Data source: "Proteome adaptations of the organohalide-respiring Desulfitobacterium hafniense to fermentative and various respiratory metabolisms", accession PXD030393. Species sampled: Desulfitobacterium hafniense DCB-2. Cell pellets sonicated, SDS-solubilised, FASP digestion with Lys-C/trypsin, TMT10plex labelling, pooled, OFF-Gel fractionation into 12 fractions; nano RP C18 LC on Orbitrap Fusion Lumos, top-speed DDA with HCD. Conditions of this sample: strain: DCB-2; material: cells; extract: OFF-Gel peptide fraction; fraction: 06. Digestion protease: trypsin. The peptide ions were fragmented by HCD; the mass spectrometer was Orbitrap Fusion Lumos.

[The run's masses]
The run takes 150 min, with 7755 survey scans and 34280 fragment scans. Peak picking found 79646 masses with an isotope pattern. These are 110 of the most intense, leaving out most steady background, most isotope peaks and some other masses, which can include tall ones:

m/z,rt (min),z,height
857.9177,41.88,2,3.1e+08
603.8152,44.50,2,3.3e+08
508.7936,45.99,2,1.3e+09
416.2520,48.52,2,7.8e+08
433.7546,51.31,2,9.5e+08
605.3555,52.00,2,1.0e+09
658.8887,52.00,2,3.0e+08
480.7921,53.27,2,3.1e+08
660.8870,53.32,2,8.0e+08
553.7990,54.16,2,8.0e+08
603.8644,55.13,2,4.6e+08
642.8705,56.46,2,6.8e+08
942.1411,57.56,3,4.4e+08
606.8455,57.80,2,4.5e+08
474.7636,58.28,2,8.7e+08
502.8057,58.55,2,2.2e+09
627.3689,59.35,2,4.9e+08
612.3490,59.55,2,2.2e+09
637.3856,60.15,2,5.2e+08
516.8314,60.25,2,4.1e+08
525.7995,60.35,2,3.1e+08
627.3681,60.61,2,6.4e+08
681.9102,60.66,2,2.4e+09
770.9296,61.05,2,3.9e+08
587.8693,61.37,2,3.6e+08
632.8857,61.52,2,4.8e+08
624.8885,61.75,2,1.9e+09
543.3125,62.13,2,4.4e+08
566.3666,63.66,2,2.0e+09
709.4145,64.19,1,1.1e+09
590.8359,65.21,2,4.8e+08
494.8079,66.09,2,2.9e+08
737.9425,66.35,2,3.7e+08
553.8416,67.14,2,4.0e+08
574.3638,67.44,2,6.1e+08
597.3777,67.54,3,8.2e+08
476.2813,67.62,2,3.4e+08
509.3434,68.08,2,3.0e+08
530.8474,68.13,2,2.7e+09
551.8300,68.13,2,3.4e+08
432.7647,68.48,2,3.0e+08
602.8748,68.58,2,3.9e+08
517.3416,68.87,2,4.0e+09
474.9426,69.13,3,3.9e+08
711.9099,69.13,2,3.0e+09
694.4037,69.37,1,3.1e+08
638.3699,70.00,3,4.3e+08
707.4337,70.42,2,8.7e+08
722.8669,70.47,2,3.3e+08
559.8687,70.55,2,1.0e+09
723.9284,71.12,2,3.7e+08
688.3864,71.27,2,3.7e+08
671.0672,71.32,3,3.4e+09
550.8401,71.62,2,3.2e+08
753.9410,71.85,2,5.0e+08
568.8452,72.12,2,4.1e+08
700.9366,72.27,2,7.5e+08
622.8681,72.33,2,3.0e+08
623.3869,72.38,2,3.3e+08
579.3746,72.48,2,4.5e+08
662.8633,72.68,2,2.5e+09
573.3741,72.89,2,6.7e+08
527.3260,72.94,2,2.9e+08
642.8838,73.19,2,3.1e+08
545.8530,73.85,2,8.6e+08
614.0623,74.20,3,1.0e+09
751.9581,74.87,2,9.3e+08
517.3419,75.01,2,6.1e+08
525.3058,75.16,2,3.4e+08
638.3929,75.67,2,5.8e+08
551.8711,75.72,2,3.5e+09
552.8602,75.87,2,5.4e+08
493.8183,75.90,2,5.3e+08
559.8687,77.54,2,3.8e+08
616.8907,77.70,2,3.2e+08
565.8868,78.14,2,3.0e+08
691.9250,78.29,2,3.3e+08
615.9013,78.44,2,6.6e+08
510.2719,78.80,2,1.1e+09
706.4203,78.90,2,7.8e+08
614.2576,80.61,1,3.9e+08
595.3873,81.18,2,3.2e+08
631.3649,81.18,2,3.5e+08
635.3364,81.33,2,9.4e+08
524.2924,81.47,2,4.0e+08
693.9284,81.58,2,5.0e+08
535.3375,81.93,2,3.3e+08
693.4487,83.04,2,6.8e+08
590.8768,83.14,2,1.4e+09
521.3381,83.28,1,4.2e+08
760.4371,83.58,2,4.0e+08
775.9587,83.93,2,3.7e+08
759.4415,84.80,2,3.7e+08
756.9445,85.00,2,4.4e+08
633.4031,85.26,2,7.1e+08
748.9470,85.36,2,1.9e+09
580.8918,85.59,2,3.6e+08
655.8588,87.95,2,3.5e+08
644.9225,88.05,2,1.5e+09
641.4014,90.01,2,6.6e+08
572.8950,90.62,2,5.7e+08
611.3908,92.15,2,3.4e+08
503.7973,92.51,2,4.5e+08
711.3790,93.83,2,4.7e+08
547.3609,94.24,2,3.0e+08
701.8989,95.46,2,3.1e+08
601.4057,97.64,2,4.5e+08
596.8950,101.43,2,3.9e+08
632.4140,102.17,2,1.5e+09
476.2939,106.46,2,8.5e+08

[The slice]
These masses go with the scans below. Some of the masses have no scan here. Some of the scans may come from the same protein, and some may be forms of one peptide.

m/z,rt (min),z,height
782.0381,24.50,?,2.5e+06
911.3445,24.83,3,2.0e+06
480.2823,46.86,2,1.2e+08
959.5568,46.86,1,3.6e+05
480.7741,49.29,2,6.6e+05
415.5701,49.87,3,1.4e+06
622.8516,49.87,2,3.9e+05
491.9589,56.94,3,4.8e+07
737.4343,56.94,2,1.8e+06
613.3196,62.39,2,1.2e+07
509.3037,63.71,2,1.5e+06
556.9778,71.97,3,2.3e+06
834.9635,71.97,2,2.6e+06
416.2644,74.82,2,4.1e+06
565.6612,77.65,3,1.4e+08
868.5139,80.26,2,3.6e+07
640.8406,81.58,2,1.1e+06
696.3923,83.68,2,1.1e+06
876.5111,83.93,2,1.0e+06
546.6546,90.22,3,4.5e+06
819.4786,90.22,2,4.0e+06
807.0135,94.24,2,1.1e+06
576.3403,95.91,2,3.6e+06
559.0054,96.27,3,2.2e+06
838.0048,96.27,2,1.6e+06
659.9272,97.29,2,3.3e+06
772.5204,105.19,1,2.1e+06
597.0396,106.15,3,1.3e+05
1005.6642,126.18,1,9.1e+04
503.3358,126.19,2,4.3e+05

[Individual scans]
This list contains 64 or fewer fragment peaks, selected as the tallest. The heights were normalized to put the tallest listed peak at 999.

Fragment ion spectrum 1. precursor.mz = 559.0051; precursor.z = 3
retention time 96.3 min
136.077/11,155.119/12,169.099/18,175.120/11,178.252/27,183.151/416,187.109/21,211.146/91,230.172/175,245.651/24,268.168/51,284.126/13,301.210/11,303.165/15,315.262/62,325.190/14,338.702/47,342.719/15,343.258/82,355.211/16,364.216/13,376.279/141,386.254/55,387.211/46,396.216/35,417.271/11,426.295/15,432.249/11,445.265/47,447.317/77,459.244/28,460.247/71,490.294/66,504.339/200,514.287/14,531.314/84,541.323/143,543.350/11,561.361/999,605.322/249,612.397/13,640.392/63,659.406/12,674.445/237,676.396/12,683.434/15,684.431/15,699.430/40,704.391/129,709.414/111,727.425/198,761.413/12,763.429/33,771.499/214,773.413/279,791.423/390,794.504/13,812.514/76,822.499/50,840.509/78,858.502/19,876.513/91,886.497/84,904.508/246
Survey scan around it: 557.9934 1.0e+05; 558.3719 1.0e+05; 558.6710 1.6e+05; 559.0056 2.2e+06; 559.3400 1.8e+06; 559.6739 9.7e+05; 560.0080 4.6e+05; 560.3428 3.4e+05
Rank 1: [+229.1629]-IM[+15.9949]DVSLPIGGAK[+229.1629]
Assignment confidence: 99%
Source protein: Radical SAM domain protein (Dhaf_4172, B8FTT8)
Ion assignments: int VS-H2O (169.099); int LP-CO (183.151); int VS (187.109); int LP (211.146); intact tag (230.172); int PIG (268.168); a1 (315.262); int PIGG (325.190); b1 (343.258); y1 (376.279); y6++ (386.254); b2-CH4SO (426.295); y2 (447.317); b2 (490.294); y3 (504.339); b3-CH4SO (541.323); y4-H2O (543.350); y4 (561.361); b3 (605.322); b4-CH4SO (640.392); y5 (674.445); a4 (676.396); b4 (704.391); b5-CH4SO (727.425); a5 (763.429); y6 (771.499); b5-H2O (773.413); b5 (791.423); b6-CH4SO (840.509); a6 (876.513); b6-H2O (886.497); b6 (904.508)

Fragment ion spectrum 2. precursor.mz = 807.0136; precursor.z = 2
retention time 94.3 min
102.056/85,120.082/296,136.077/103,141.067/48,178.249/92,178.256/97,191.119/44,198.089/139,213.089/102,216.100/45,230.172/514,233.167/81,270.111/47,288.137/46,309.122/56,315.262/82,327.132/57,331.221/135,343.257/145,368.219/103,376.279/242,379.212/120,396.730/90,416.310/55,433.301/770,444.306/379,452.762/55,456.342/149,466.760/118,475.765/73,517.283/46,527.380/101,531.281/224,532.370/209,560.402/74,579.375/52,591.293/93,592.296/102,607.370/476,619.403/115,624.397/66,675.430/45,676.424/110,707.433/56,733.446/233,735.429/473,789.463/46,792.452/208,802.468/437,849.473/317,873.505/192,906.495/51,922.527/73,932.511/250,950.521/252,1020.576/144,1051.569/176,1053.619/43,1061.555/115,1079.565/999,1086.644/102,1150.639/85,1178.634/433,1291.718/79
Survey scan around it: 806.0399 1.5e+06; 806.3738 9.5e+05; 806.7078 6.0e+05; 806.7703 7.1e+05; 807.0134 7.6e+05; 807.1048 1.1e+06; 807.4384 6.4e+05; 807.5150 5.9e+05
Rank 1: [+229.1629]-LLAPSQVDAIK[+229.1629]
Assignment confidence: 75%
Also possible: none of these, 25%
Source protein: Formamidopyrimidine-DNA glycosylase (Dhaf_1266, B8G1A8), if the peptide is right
Ion assignments: intact tag (230.172); a1 (315.262); b1 (343.257); y1 (376.279); b2 (456.342); b3 (527.380); y3 (560.402); y4 (675.430); b8 (1053.619); y8 (1086.644)

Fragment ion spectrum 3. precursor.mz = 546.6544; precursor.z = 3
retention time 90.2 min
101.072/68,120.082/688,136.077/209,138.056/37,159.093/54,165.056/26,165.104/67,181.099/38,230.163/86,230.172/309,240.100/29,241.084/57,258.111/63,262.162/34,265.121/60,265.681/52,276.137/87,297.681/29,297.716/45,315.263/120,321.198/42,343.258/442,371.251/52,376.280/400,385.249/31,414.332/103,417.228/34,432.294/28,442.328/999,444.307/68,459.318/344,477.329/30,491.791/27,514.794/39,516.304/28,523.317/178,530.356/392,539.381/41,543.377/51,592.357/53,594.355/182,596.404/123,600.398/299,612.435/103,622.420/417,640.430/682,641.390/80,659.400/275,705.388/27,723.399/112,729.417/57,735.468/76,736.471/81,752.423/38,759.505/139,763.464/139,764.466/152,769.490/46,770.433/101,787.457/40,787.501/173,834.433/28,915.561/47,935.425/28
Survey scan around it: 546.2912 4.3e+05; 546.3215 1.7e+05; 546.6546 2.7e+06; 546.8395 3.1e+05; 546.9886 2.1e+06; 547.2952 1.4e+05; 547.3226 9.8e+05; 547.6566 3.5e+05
Rank 1: [+229.1629]-LVPTFQEAM[+15.9949]K[+229.1629]
Assignment confidence: 99%
Source protein: 4Fe-4S ferredoxin-type domain-containing protein (Dhaf_2910, B8FYL0)
Ion assignments: Imm-Q (101.072); Imm-F (120.082); y2-CH4SO++ (230.163); intact tag (230.172); int QE-H2O (240.100); int QE (258.111); y2++ (262.162); y3-CH4SO++ (265.681); int FQ (276.137); y3++ (297.681); a1 (315.263); b1 (343.258); y1 (376.280); a2 (414.332); y5-H2O++ (417.228); b2 (442.328); y2-CH4SO (459.318); y2 (523.317); y3-CH4SO (530.356); b3 (539.381); y3 (594.355); a4 (612.435); b4-H2O (622.420); b4 (640.430); y4-CH4SO (659.400); y4-H2O (705.388); y4 (723.399); a5 (759.505); b5-H2O (769.490); y5-CH4SO (787.457); b5 (787.501); y5-NH3 (834.433); b6 (915.561)

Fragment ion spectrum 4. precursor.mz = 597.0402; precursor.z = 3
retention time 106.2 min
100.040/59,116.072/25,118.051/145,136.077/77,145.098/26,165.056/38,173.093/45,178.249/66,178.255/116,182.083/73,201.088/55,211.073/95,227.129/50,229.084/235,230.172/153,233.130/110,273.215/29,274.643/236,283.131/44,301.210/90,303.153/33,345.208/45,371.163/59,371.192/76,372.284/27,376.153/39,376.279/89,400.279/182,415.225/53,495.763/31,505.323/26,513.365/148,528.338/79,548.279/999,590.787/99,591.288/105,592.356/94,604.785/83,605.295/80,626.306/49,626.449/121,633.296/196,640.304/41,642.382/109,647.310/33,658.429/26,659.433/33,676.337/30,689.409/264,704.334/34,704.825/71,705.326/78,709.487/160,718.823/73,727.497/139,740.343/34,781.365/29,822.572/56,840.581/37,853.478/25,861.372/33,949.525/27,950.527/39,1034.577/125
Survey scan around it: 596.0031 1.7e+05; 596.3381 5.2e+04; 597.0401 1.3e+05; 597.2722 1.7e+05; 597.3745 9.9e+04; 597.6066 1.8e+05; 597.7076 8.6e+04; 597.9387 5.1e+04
Rank 1: [+229.1629]-AVILTLPYPSEK[+229.1629]
Assignment confidence: 99%
Source protein: Nuclease SbcCD subunit D (sbcD, B8FW37)
Ion assignments: Imm-Y (136.077); intact tag (230.172); a1 (273.215); b1 (301.210); y4++ (345.208); a2 (372.284); y1 (376.279); b2 (400.279); y2 (505.323); b3 (513.365); y3 (592.356); b4 (626.449); y4 (689.409); b5-H2O (709.487); b5 (727.497); b6-H2O (822.572); b6 (840.581); y6 (949.525)

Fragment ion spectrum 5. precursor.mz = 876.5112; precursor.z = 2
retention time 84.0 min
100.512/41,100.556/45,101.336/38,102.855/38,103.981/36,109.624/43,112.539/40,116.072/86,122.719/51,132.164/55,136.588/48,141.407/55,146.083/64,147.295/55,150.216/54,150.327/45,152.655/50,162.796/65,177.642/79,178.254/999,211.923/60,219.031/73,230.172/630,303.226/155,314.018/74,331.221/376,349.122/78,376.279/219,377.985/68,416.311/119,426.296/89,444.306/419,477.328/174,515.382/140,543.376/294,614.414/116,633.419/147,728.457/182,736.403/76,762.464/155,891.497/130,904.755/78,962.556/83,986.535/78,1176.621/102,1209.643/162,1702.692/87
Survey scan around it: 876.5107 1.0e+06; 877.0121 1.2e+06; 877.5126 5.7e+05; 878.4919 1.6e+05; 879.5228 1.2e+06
Rank 1: [+229.1629]-TLVANM[+31.9898]VEGVTK[+229.1629]
Assignment confidence: 90%
Source protein: Large ribosomal subunit protein uL6 (rplF, B8G1Y1)
Ion assignments: intact tag (230.172); a1 (303.226); b1 (331.221); int ANM[+31.9898] (349.122); y1 (376.279); a2 (416.311); b2-H2O (426.296); b2 (444.306); y2 (477.328); a3 (515.382); b3 (543.376); b4 (614.414); y4 (633.419); b5 (728.457); y5 (762.464); b6 (891.497); b9 (1176.621); y9 (1209.643)

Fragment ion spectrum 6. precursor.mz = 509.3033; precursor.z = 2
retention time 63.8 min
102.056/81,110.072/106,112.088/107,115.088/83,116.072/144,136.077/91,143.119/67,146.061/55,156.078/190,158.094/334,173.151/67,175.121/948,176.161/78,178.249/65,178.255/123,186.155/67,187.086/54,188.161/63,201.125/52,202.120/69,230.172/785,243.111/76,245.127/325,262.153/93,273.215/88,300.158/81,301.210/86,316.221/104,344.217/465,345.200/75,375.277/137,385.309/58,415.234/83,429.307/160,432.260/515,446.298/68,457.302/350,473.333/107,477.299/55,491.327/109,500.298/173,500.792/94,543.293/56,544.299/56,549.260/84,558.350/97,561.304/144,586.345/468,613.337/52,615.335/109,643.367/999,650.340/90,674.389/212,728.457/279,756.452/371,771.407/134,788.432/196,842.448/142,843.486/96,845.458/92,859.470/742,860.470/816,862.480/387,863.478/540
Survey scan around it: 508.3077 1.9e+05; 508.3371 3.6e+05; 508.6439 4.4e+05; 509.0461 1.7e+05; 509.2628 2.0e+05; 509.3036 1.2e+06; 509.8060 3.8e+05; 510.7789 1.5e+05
Rank 1: [+229.1629]-NLEGLSR
Assignment confidence: 99%
Source protein: Nuclease SbcCD subunit D (sbcD, B8FW37)
Ion assignments: Imm-E (102.056); Imm-R-NH3 (112.088); y1-NH3 (158.094); y1 (175.121); int LS (201.125); intact tag (230.172); y2-NH3 (245.127); y2 (262.153); int LEG (300.158); a1 (316.221); b1 (344.217); y4-NH3 (415.234); a2 (429.307); y4 (432.260); b2 (457.302); p-H2O++ (500.298); p-NH3++ (500.792); y5-H2O (543.293); a3 (558.350); y5 (561.304); b3 (586.345); b4 (643.367); y6 (674.389); a5 (728.457); b5 (756.452); b6 (843.486)

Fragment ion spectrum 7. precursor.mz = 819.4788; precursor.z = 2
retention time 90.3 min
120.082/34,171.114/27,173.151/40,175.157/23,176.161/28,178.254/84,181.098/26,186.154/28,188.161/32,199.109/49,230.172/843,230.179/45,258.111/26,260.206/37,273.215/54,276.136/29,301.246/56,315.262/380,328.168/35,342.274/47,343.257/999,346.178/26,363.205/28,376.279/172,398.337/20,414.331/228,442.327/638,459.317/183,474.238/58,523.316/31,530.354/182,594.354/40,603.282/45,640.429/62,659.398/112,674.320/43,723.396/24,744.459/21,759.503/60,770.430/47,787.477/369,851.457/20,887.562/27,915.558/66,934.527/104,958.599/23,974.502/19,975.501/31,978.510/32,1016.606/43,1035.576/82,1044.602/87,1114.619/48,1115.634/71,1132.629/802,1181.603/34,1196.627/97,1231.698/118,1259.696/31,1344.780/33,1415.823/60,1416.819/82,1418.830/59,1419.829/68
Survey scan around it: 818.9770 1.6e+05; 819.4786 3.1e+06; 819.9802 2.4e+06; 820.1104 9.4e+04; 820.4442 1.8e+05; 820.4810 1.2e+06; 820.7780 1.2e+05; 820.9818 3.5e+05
Same neutral mass as scan 3, in a different charge state and at about the same time. Shared peaks include that scan's b1, b2, b4, b6, y1, y2, y3 and y4.
Rank 1: [+229.1629]-LVPTFQEAM[+15.9949]K[+229.1629]
Assignment confidence: 99%
Source protein: 4Fe-4S ferredoxin-type domain-containing protein (Dhaf_2910, B8FYL0)
Ion assignments: Imm-F (120.082); int PT-CO (171.114); int PT-H2O (181.098); int PT (199.109); intact tag (230.172); int QE (258.111); int FQ (276.136); a1 (315.262); int PTF-H2O (328.168); b1 (343.257); int PTF (346.178); y1 (376.279); a2 (414.331); b2 (442.327); y2-CH4SO (459.317); int PTFQ (474.238); y2 (523.316); y3-CH4SO (530.354); y3 (594.354); int PTFQE (603.282); b4 (640.429); y4-CH4SO (659.398); int PTFQEA (674.320); y4 (723.396); p-CH4SO++ (787.477); y5 (851.457); a6 (887.562); b6 (915.558); y6-CH4SO (934.527); a7 (1016.606); y7-CH4SO (1035.576); b7 (1044.602); b8 (1115.634); y8-CH4SO (1132.629); y8 (1196.627); y9-CH4SO (1231.698)

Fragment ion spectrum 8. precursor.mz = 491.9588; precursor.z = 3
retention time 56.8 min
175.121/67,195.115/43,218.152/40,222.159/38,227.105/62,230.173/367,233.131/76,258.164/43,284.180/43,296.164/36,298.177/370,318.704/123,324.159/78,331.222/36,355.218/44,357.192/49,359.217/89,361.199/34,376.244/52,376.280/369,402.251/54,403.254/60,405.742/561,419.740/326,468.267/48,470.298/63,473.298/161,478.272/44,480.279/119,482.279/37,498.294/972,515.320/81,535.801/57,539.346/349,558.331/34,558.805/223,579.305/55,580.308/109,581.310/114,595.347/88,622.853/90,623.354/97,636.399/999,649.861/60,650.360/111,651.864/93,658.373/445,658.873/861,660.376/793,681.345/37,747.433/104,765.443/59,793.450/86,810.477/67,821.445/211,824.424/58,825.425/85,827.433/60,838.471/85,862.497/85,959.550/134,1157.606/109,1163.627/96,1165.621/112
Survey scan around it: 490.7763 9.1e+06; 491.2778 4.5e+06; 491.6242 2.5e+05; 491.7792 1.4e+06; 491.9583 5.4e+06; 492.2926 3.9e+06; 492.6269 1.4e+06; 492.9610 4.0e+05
Rank 1: [+229.1629]-ERPPEPYK[+229.1629]
Assignment confidence: 99%
Source protein: Large ribosomal subunit protein uL6 (rplF, B8G1Y1)
Ion assignments: int PP (195.115); int PE (227.105); intact tag (230.173); b2++ (258.164); b3-NH3++ (298.177); y3++ (318.704); int PPE (324.159); a1 (331.222); b4++ (355.218); b1 (359.217); y1 (376.280); b5++ (419.740); b6++ (468.267); y6++ (480.279); b2-NH3 (498.294); b2 (515.320); y2 (539.346); y7++ (558.331); b3-NH3 (595.347); y3 (636.399); y4-H2O (747.433); y4 (765.443); a5 (810.477); b5-NH3 (821.445); b5 (838.471); y5 (862.497); y6 (959.550)

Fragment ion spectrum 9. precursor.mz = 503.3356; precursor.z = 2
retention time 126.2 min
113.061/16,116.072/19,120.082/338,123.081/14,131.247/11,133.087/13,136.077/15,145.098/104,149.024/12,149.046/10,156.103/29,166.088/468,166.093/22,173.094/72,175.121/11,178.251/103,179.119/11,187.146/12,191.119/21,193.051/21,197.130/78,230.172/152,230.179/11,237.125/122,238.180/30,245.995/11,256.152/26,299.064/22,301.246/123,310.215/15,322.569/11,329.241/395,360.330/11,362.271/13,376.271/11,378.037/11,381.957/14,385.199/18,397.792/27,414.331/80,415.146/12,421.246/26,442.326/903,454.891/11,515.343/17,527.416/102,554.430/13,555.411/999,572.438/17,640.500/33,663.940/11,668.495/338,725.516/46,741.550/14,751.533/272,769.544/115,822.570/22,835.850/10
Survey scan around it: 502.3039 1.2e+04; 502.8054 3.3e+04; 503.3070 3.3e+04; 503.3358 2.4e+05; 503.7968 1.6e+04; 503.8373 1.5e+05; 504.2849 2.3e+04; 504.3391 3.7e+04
Rank 1: [+229.1629]-VIILTAF
Assignment confidence: 98%
Source protein: Stage 0 sporulation protein A homolog (Dhaf_3481, B8FQ38)
Ion assignments: Imm-F (120.082); int TA-CO (145.098); y1 (166.088); int TA (173.094); intact tag (230.172); y2 (237.125); a1 (301.246); b1 (329.241); a2 (414.331); b2 (442.326); a3 (527.416); b3 (555.411); a4 (640.500); b4 (668.495); a5 (741.550); b5-H2O (751.533); b5 (769.544); b6-H2O (822.570)

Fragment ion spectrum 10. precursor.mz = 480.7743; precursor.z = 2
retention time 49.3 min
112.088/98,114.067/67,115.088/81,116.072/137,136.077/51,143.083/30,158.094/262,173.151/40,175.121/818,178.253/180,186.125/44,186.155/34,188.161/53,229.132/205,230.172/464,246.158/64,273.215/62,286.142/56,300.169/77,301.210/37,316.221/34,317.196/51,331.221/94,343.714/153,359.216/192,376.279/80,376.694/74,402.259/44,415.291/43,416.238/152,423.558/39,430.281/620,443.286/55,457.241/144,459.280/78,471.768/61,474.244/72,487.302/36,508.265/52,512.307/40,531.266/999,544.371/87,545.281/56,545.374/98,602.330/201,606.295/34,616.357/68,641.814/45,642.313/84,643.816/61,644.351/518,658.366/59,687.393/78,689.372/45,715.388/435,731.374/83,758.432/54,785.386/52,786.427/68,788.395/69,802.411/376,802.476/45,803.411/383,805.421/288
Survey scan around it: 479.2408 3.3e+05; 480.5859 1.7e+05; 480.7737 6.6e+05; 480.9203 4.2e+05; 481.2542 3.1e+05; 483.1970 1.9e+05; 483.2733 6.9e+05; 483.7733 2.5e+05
Rank 1: [+229.1629]-Q[+0.9840]GDLAAR
Assignment confidence: 99%
Source protein: Large ribosomal subunit protein bL17 (rplQ, B8G1Z5)
Ion assignments: Imm-R-NH3 (112.088); int AA-CO (115.088); int AA (143.083); y1-NH3 (158.094); y1 (175.121); y2-NH3 (229.132); intact tag (230.172); y2 (246.158); int GDL (286.142); y3-NH3 (300.169); y3 (317.196); a1 (331.221); b1 (359.216); b2 (416.238); y4 (430.281); p-H2O++ (471.768); b3 (531.266); y6 (602.330); a4 (616.357); b4 (644.351); a5 (687.393); b5 (715.388); a6 (758.432); b6 (786.427)

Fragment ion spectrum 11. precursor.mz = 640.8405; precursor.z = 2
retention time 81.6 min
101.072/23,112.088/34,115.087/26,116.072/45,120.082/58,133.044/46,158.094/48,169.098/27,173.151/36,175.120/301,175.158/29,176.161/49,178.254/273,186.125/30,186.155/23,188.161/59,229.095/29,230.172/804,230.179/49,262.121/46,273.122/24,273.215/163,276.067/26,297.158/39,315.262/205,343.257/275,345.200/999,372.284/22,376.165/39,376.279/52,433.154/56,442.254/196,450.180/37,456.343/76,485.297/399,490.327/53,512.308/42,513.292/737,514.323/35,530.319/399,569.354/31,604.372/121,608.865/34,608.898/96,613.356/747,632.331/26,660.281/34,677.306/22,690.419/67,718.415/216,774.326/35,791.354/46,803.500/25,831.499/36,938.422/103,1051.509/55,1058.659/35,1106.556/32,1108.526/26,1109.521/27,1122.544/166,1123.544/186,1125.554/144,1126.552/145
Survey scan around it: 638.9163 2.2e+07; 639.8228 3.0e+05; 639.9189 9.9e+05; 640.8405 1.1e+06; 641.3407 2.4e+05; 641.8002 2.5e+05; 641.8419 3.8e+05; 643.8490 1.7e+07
Rank 1: [+229.1629]-LFNNIC[+57.0215]DR
Assignment confidence: 99%
Source protein: Radical SAM domain protein (Dhaf_4172, B8FTT8)
Ion assignments: Imm-R-NH3 (112.088); Imm-F (120.082); Imm-C(cam) (133.044); y1-NH3 (158.094); y1 (175.120); intact tag (230.172); y2-NH3 (273.122); a1 (315.262); b1 (343.257); int FNN (376.165); y3-NH3 (433.154); y3 (450.180); b2 (490.327); b3 (604.372); p-NH3++ (632.331); y5-NH3 (660.281); y5 (677.306); a4 (690.419); b4 (718.415); y6-NH3 (774.326); y6 (791.354); a5 (803.500); b5 (831.499); y7 (938.422); b7 (1106.556)

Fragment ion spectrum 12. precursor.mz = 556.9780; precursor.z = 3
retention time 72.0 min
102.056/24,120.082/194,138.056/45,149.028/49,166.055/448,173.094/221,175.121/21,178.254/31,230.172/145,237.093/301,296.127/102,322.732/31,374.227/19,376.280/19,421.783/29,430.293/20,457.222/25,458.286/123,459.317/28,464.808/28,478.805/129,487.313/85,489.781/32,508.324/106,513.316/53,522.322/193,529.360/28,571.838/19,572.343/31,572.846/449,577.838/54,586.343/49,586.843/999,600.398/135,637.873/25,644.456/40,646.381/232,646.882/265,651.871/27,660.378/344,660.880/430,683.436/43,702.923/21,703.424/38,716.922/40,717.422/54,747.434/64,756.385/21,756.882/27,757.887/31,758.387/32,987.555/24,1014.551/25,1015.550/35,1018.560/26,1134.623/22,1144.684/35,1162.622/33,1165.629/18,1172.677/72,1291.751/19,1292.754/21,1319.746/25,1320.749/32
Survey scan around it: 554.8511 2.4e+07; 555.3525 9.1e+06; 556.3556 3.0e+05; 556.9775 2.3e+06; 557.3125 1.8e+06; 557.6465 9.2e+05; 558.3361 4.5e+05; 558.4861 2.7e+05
Rank 1: [+229.1629]-GK[+229.1629]PTNSEFIAM[+15.9949]
Assignment confidence: 99%
Source protein: Stage 0 sporulation protein A homolog (Dhaf_3481, B8FQ38)
Ion assignments: Imm-E (102.056); Imm-F (120.082); y1 (166.055); y2-CH4SO (173.094); intact tag (230.172); y2 (237.093); b2++ (322.732); b4++ (421.783); b5++ (478.805); b6-H2O++ (513.316); b6++ (522.322); b7-H2O++ (577.838); b7++ (586.843); b2 (644.456); b8-NH3++ (651.871); b8++ (660.378); b8++ isotope (660.880); b9++ (716.922); b9++ isotope (717.422); a7 (1144.684); b7 (1172.677); a8 (1291.751); a8 isotope (1292.754); b8 (1319.746); b8 isotope (1320.749)

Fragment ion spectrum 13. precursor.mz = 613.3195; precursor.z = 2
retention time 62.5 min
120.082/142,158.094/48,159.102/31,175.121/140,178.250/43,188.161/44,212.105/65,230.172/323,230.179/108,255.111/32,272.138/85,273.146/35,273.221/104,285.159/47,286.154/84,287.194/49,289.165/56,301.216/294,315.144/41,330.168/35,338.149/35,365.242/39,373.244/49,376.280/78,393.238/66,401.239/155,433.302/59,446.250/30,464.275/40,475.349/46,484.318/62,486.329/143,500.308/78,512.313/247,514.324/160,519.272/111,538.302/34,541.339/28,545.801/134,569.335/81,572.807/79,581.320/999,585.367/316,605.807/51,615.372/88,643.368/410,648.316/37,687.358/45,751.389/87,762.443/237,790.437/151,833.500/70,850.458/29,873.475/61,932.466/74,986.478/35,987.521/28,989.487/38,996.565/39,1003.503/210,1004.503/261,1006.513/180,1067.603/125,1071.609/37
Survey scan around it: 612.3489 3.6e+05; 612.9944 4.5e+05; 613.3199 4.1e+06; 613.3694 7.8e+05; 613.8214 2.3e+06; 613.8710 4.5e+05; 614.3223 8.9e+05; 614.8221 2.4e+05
Rank 1: [+229.1629]-GNIEFM[+15.9949]NR
Assignment confidence: 99%
Source protein: Stage 0 sporulation protein A homolog (Dhaf_3481, B8FQ38)
Ion assignments: Imm-F (120.082); y1-NH3 (158.094); y1 (175.121); intact tag (230.172); y2-NH3 (272.138); b1 (287.194); y2 (289.165); a2 (373.244); b2 (401.239); a3 (486.329); b3 (514.324); y4-CH4SO (519.272); p-CH4SO++ (581.320); a4 (615.372); b4 (643.368); y5-CH4SO (648.316); a5 (762.443); b5 (790.437); b6-CH4SO (873.475); b7-CH4SO (987.521)

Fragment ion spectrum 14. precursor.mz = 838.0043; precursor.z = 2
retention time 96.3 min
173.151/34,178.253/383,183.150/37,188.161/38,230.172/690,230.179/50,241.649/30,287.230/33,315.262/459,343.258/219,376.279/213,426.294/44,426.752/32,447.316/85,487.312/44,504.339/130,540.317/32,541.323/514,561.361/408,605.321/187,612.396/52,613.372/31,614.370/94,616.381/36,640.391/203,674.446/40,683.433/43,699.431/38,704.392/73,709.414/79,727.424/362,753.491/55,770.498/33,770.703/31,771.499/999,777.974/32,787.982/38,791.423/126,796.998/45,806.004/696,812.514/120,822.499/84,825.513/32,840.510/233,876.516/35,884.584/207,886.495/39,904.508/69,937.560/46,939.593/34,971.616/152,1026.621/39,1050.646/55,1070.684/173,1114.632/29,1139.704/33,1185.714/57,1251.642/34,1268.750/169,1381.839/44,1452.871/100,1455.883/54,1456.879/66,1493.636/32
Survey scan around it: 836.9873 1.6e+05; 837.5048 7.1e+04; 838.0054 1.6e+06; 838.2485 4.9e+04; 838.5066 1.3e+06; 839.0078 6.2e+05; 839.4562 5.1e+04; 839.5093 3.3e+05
The same neutral mass as scan 1, at another charge and at about the same time. Recurring here: that scan's b5, b6, y1, y2, y3, y4, y5 and y6.
Rank 1: [+229.1629]-IM[+15.9949]DVSLPIGGAK[+229.1629]
Assignment confidence: 99%
Source protein: Radical SAM domain protein (Dhaf_4172, B8FTT8)
Ion assignments: intact tag (230.172); a1 (315.262); b1 (343.258); y1 (376.279); b2-CH4SO (426.294); y2 (447.316); y3-NH3 (487.312); y3 (504.339); b3-CH4SO (541.323); y4 (561.361); b3 (605.321); b4-CH4SO (640.391); y5 (674.446); b4 (704.392); b5-CH4SO (727.424); y6 (771.499); b5 (791.423); p-CH4SO++ (806.004); b6-CH4SO (840.510); a6 (876.516); y7 (884.584); b6-H2O (886.495); b6 (904.508); b7-CH4SO (937.560); y8 (971.616); b8-CH4SO (1050.646); y9 (1070.684); y10 (1185.714); y11-CH4SO (1268.750)

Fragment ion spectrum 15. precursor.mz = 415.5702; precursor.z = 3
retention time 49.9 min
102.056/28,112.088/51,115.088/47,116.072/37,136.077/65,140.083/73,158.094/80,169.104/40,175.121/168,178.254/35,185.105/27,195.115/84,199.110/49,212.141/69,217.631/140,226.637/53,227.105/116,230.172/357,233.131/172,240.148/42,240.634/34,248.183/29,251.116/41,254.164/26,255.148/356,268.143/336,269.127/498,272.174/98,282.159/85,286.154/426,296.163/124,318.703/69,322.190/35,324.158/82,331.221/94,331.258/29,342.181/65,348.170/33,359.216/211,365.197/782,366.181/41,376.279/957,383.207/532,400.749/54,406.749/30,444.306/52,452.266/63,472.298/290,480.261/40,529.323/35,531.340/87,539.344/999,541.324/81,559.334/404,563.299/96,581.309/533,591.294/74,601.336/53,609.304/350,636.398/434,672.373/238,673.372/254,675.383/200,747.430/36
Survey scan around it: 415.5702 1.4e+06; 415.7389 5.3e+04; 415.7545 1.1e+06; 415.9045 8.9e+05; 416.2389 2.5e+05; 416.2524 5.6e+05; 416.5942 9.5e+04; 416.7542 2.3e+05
Relative to scan 8, this peptide measures about 229.17 Da lighter. The peaks in common include that scan's y1, y2, y3 and y3++. Moved by the same mass, divided by the ion's charge: scan 8's b2 to 286.154, b4++ to 240.634, b5 to 609.304.
Rank 1: ERPPEPYK[+229.1629]
Assignment confidence: 99%
Source protein: Large ribosomal subunit protein uL6 (rplF, B8G1Y1)
Ion assignments: a1 (102.056); Imm-R-NH3 (112.088); Imm-Y (136.077); int PP (195.115); int PE-CO (199.110); int PE (227.105); intact tag (230.172); b4++ (240.634); int RP (254.164); b2-H2O (268.143); b2-NH3 (269.127); b2 (286.154); y3++ (318.703); int PPE (324.158); b3-H2O (365.197); b3-NH3 (366.181); y1 (376.279); b3 (383.207); a4 (452.266); b4 (480.261); y2 (539.344); a5 (581.309); b5-H2O (591.294); b5 (609.304); y3 (636.398); y4-H2O (747.430)

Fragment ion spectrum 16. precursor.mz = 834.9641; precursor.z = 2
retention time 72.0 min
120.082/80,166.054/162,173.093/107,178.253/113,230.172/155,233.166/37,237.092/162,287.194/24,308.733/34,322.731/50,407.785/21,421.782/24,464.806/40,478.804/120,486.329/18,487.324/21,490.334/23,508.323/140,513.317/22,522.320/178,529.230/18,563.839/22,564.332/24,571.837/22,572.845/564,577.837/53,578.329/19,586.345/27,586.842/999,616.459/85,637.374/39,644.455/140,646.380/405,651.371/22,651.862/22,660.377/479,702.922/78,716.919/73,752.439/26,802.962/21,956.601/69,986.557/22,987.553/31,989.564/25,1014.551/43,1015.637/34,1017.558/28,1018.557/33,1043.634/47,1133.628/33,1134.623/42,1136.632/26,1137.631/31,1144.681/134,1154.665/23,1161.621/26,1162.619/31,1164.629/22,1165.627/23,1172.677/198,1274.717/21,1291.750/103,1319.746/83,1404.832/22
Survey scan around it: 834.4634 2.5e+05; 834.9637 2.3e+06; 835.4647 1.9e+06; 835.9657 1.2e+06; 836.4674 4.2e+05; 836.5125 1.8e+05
The same neutral mass as scan 12, in a different charge state and at about the same time. Shared peaks include scan 12's b6++, b7, b7++, b8, b8++, b9++, y1 and y2.
Rank 1: [+229.1629]-GK[+229.1629]PTNSEFIAM[+15.9949]
Assignment confidence: 99%
Source protein: Stage 0 sporulation protein A homolog (Dhaf_3481, B8FQ38)
Ion assignments: Imm-F (120.082); y1 (166.054); y2-CH4SO (173.093); intact tag (230.172); y2 (237.092); b1 (287.194); b5++ (478.804); b6-H2O++ (513.317); b6++ (522.320); int PTNSE (529.230); b7-H2O++ (577.837); b7-NH3++ (578.329); b7++ (586.842); a2 (616.459); b2 (644.455); b8-H2O++ (651.371); b8-NH3++ (651.862); b8++ (660.377); b9++ (716.919); b10++ (752.439); p-CH4SO++ (802.962); b5 (956.601); a6 (1015.637); b6 (1043.634); a7 (1144.681); b7-H2O (1154.665); b7 (1172.677); a8 (1291.750); b8 (1319.746)

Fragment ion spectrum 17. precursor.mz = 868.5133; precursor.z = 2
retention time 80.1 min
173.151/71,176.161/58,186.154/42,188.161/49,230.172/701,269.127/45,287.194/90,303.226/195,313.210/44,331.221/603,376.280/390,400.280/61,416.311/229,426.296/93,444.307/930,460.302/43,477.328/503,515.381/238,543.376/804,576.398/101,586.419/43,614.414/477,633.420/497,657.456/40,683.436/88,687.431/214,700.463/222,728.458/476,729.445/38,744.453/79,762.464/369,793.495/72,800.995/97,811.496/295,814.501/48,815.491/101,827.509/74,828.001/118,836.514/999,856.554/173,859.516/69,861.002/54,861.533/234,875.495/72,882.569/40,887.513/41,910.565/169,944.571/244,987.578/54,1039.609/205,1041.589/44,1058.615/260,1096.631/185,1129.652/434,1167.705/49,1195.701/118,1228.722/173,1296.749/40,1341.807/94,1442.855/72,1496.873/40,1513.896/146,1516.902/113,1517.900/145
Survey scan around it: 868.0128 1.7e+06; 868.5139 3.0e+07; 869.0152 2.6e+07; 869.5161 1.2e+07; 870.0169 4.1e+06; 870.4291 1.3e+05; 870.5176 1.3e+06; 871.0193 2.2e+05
Compared with scan 5, the neutral mass is about 16.00 Da lighter. The peaks in common include scan 5's b2, b3, b4, b5, y1, y2, y4 and y5. Shifted by that mass: that scan's b6 to 875.495.
Rank 1: [+229.1629]-TLVANM[+15.9949]VEGVTK[+229.1629]
Assignment confidence: 99%
Source protein: Large ribosomal subunit protein uL6 (rplF, B8G1Y1)
Ion assignments: intact tag (230.172); a1 (303.226); b1 (331.221); y1 (376.280); a2 (416.311); b2-H2O (426.296); b2 (444.307); y2-NH3 (460.302); y2 (477.328); a3 (515.381); b3 (543.376); y3 (576.398); a4 (586.419); b4 (614.414); y4 (633.420); a5 (700.463); b5 (728.458); y5-H2O (744.453); y5 (762.464); b6-CH4SO (811.496); p-CH4SO++ (836.514); p-H2O++ (859.516); y6 (861.533); b6 (875.495); b7-CH4SO (910.565); y7-CH4SO (944.571); b8-CH4SO (1039.609); y8-CH4SO (1058.615); b9-CH4SO (1096.631); y9-CH4SO (1129.652); b10-CH4SO (1195.701); y10-CH4SO (1228.722); b11-CH4SO (1296.749); y11-CH4SO (1341.807)

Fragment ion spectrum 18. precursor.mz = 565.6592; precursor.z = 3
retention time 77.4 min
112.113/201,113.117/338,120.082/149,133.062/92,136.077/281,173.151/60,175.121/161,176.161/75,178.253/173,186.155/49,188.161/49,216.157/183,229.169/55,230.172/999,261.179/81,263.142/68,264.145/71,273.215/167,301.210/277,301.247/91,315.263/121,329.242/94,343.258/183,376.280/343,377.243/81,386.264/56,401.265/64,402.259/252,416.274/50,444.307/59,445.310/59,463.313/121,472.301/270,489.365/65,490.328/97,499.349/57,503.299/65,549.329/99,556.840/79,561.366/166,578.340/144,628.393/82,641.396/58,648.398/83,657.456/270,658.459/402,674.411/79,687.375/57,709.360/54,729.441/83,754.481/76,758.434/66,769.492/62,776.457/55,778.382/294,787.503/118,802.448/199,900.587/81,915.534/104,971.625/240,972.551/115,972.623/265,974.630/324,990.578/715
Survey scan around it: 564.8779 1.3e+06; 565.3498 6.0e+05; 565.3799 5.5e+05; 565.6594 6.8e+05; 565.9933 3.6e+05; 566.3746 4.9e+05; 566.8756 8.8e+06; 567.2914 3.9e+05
Rank 1: [+229.1629]-FLASQQNVDSK[+229.1629]
Assignment confidence: 90%
Source protein: Endolytic murein transglycosylase (mltG, B8FQB6)
Ion assignments: Imm-F (120.082); intact tag (230.172); y1 (376.280); b1 (377.243); y2 (463.313); b2 (490.328); b3 (561.366); y3 (578.340); b4 (648.398); b5 (776.457)

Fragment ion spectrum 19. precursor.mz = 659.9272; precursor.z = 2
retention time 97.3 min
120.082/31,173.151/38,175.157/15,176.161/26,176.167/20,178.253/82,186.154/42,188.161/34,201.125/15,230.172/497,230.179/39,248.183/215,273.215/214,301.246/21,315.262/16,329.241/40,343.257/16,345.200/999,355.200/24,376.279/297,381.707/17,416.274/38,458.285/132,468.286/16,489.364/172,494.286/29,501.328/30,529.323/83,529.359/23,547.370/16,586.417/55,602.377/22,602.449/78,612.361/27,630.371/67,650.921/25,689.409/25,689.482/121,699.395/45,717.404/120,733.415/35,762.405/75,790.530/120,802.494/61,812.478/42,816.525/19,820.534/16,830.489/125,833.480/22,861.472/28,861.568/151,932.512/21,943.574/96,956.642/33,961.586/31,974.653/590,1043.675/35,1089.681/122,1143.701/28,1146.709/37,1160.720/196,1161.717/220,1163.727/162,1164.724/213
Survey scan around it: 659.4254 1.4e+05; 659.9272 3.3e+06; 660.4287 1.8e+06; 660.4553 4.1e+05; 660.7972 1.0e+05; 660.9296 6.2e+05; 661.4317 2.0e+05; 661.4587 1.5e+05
Rank 1: [+229.1629]-N[+0.9840]LATSLLK[+229.1629]
Assignment confidence: 99%
Source protein: Large ribosomal subunit protein bL17 (rplQ, B8G1Z5)
Ion assignments: int SL (201.125); intact tag (230.172); b1 (345.200); y1 (376.279); b2 (458.285); y2 (489.364); a3 (501.328); b3 (529.323); a4 (602.377); y3 (602.449); b4-H2O (612.361); b4 (630.371); p-H2O++ (650.921); a5 (689.409); y4 (689.482); b5-H2O (699.395); b5 (717.404); y5 (790.530); a6 (802.494); b6-H2O (812.478); b6 (830.489); y6 (861.568); b7 (943.574); y7-H2O (956.642); y7 (974.653)

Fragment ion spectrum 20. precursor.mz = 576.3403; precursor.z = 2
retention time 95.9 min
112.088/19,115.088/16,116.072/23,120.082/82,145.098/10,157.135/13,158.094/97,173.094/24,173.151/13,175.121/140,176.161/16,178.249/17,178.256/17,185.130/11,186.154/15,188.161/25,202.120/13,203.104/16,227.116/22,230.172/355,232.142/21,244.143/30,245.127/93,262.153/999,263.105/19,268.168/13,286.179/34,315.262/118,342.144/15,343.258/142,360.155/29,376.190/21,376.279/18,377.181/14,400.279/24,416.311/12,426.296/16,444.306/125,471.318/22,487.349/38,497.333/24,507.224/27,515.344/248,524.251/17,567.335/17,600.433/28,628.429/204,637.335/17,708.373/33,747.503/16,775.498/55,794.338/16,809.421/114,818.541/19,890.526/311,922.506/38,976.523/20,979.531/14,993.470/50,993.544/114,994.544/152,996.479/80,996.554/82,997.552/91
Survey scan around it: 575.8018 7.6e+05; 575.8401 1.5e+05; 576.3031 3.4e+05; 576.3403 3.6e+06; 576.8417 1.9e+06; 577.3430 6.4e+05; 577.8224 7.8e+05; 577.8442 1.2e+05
Rank 1: [+229.1629]-ITALFDSR
Assignment confidence: 99%
Source protein: Uncharacterized protein (Dhaf_3732, B8FRI8)
Ion assignments: Imm-R-NH3 (112.088); Imm-F (120.082); int TA-CO (145.098); int AL-CO (157.135); y1-NH3 (158.094); int TA (173.094); y1 (175.121); int AL (185.130); intact tag (230.172); y2-H2O (244.143); y2-NH3 (245.127); y2 (262.153); int FD (263.105); int TAL-H2O (268.168); int TAL (286.179); a1 (315.262); b1 (343.258); y3-NH3 (360.155); int LFD (376.190); y3 (377.181); a2 (416.311); b2-H2O (426.296); b2 (444.306); a3 (487.349); b3-H2O (497.333); y4-NH3 (507.224); b3 (515.344); y4 (524.251); p-H2O++ (567.335); a4 (600.433); b4 (628.429); y5 (637.335); y6 (708.373); a5 (747.503); b5 (775.498); y7 (809.421); b6 (890.526)

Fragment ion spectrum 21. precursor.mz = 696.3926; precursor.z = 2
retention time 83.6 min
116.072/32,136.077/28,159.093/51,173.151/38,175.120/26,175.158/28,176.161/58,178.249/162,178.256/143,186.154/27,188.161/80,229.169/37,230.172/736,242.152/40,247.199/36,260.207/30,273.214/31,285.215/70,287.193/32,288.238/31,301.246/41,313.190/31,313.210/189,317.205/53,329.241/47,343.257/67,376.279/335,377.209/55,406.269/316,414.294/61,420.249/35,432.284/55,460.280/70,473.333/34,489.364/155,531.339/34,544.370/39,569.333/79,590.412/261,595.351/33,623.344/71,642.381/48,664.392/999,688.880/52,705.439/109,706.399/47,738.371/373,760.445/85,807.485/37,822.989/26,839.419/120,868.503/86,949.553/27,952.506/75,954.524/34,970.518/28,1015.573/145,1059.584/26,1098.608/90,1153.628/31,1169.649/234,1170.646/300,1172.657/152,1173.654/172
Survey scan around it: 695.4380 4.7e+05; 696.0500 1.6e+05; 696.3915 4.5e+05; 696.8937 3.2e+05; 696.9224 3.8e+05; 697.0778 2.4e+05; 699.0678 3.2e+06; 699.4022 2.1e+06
Rank 1: [+229.1629]-M[+15.9949]FYDTLK[+229.1629]
Assignment confidence: 99%
Source protein: Nuclease SbcCD subunit D (sbcD, B8FW37)
Ion assignments: Imm-Y (136.077); intact tag (230.172); y1 (376.279); b1 (377.209); b2-CH4SO (460.280); y2 (489.364); y3 (590.412); b3-CH4SO (623.344); p-CH4SO++ (664.392); y4 (705.439); b4-CH4SO (738.371); b5-CH4SO (839.419); y5 (868.503); b6-CH4SO (952.506); y6 (1015.573)

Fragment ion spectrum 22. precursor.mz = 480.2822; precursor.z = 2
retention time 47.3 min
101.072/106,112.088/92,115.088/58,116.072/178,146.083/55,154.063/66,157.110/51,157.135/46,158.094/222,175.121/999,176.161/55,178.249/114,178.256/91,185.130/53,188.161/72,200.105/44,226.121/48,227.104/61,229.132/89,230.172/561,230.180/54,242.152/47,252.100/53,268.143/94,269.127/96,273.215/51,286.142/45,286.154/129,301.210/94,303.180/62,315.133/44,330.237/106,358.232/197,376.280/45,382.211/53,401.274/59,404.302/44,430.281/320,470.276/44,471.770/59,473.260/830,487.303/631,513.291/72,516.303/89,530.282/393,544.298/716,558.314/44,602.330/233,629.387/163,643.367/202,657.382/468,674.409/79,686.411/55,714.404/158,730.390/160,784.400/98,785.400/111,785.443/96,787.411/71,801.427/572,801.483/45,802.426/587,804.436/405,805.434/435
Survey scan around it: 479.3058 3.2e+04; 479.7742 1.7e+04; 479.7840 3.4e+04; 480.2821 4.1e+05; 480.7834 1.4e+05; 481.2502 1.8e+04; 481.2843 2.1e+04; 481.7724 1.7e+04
Against scan 10, the neutral mass is about 0.98 Da lighter. Shared peaks include scan 10's y1, y4 and y6. Moved by the same mass: scan 10's b1 to 358.232, b3 to 530.282, b4 to 643.367, b5 to 714.404, b6 to 785.443.
Rank 1: [+229.1629]-QGDLAAR
Assignment confidence: 90%
Source protein: Large ribosomal subunit protein bL17 (rplQ, B8G1Z5)
Ion assignments: Imm-Q (101.072); Imm-R-NH3 (112.088); y1-H2O (157.110); y1-NH3 (158.094); y1 (175.121); y2-NH3 (229.132); intact tag (230.172); int GDL (286.142); a1 (330.237); b1 (358.232); y4 (430.281); p-NH3++ (471.770); b3 (530.282); y6 (602.330); b4 (643.367); a5 (686.411); b5 (714.404); b6 (785.443)

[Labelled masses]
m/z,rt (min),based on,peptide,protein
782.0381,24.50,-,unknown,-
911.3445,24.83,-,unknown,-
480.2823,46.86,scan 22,[+229.1629]-QGDLAAR,rplQ
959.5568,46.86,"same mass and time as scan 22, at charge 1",[+229.1629]-QGDLAAR,rplQ
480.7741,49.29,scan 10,[+229.1629]-Q[+0.9840]GDLAAR,rplQ
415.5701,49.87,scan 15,ERPPEPYK[+229.1629],rplF
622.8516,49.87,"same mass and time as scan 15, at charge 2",ERPPEPYK[+229.1629],rplF
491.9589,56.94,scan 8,[+229.1629]-ERPPEPYK[+229.1629],rplF
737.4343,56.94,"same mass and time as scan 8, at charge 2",[+229.1629]-ERPPEPYK[+229.1629],rplF
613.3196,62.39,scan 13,[+229.1629]-GNIEFM[+15.9949]NR,Stage 0 sporulation protein A homolog (B8FQ38)
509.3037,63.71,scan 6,[+229.1629]-NLEGLSR,sbcD
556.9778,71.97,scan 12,[+229.1629]-GK[+229.1629]PTNSEFIAM[+15.9949],Stage 0 sporulation protein A homolog (B8FQ38)
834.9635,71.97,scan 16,[+229.1629]-GK[+229.1629]PTNSEFIAM[+15.9949],Stage 0 sporulation protein A homolog (B8FQ38)
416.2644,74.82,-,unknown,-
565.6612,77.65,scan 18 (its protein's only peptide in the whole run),[+229.1629]-FLASQQNVDSK[+229.1629],mltG (rests on one peptide)
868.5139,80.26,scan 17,[+229.1629]-TLVANM[+15.9949]VEGVTK[+229.1629],rplF
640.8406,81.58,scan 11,[+229.1629]-LFNNIC[+57.0215]DR,Radical SAM domain protein (B8FTT8)
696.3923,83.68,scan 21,[+229.1629]-M[+15.9949]FYDTLK[+229.1629],sbcD
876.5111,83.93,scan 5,[+229.1629]-TLVANM[+31.9898]VEGVTK[+229.1629],rplF
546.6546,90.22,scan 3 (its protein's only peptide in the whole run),[+229.1629]-LVPTFQEAM[+15.9949]K[+229.1629],4Fe-4S ferredoxin-type domain-containing protein (B8FYL0) (rests on one peptide)
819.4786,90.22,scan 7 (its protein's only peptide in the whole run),[+229.1629]-LVPTFQEAM[+15.9949]K[+229.1629],4Fe-4S ferredoxin-type domain-containing protein (B8FYL0) (rests on one peptide)
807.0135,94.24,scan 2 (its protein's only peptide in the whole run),[+229.1629]-LLAPSQVDAIK[+229.1629] (uncertain),"Formamidopyrimidine-DNA glycosylase (B8G1A8), if the peptide is right (rests on one peptide)"
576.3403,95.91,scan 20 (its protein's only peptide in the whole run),[+229.1629]-ITALFDSR,Uncharacterized protein (B8FRI8) (rests on one peptide)
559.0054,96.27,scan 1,[+229.1629]-IM[+15.9949]DVSLPIGGAK[+229.1629],Radical SAM domain protein (B8FTT8)
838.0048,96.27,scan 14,[+229.1629]-IM[+15.9949]DVSLPIGGAK[+229.1629],Radical SAM domain protein (B8FTT8)
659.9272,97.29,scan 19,[+229.1629]-N[+0.9840]LATSLLK[+229.1629],rplQ
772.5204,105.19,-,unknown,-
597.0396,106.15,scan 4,[+229.1629]-AVILTLPYPSEK[+229.1629],sbcD
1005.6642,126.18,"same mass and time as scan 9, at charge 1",[+229.1629]-VIILTAF,Stage 0 sporulation protein A homolog (B8FQ38)
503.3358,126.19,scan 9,[+229.1629]-VIILTAF,Stage 0 sporulation protein A homolog (B8FQ38)

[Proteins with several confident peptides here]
- Scans 1, 11 and 14: 2 peptides of Radical SAM domain protein (Dhaf_4172, B8FTT8). These scans cover residues 185-196 and 201-208 of its 338 residues.
- Scans 4, 6 and 21: 3 peptides of Nuclease SbcCD subunit D (sbcD, B8FW37). These scans cover residues 14-20, 62-68 and 140-151 of its 409 residues.
- Scans 5, 8, 15 and 17: 2 peptides of Large ribosomal subunit protein uL6 (rplF, B8G1Y1). These scans cover residues 70-81 and 151-158 of its 184 residues.
- Scans 9, 12, 13 and 16: 3 peptides of Stage 0 sporulation protein A homolog (Dhaf_3481, B8FQ38). These scans cover residues 81-87, 233-240 and 251-261 of its 272 residues.
- Scans 10, 19 and 22: 2 peptides of Large ribosomal subunit protein bL17 (rplQ, B8G1Z5). These scans cover residues 19-26 and 53-59 of its 112 residues.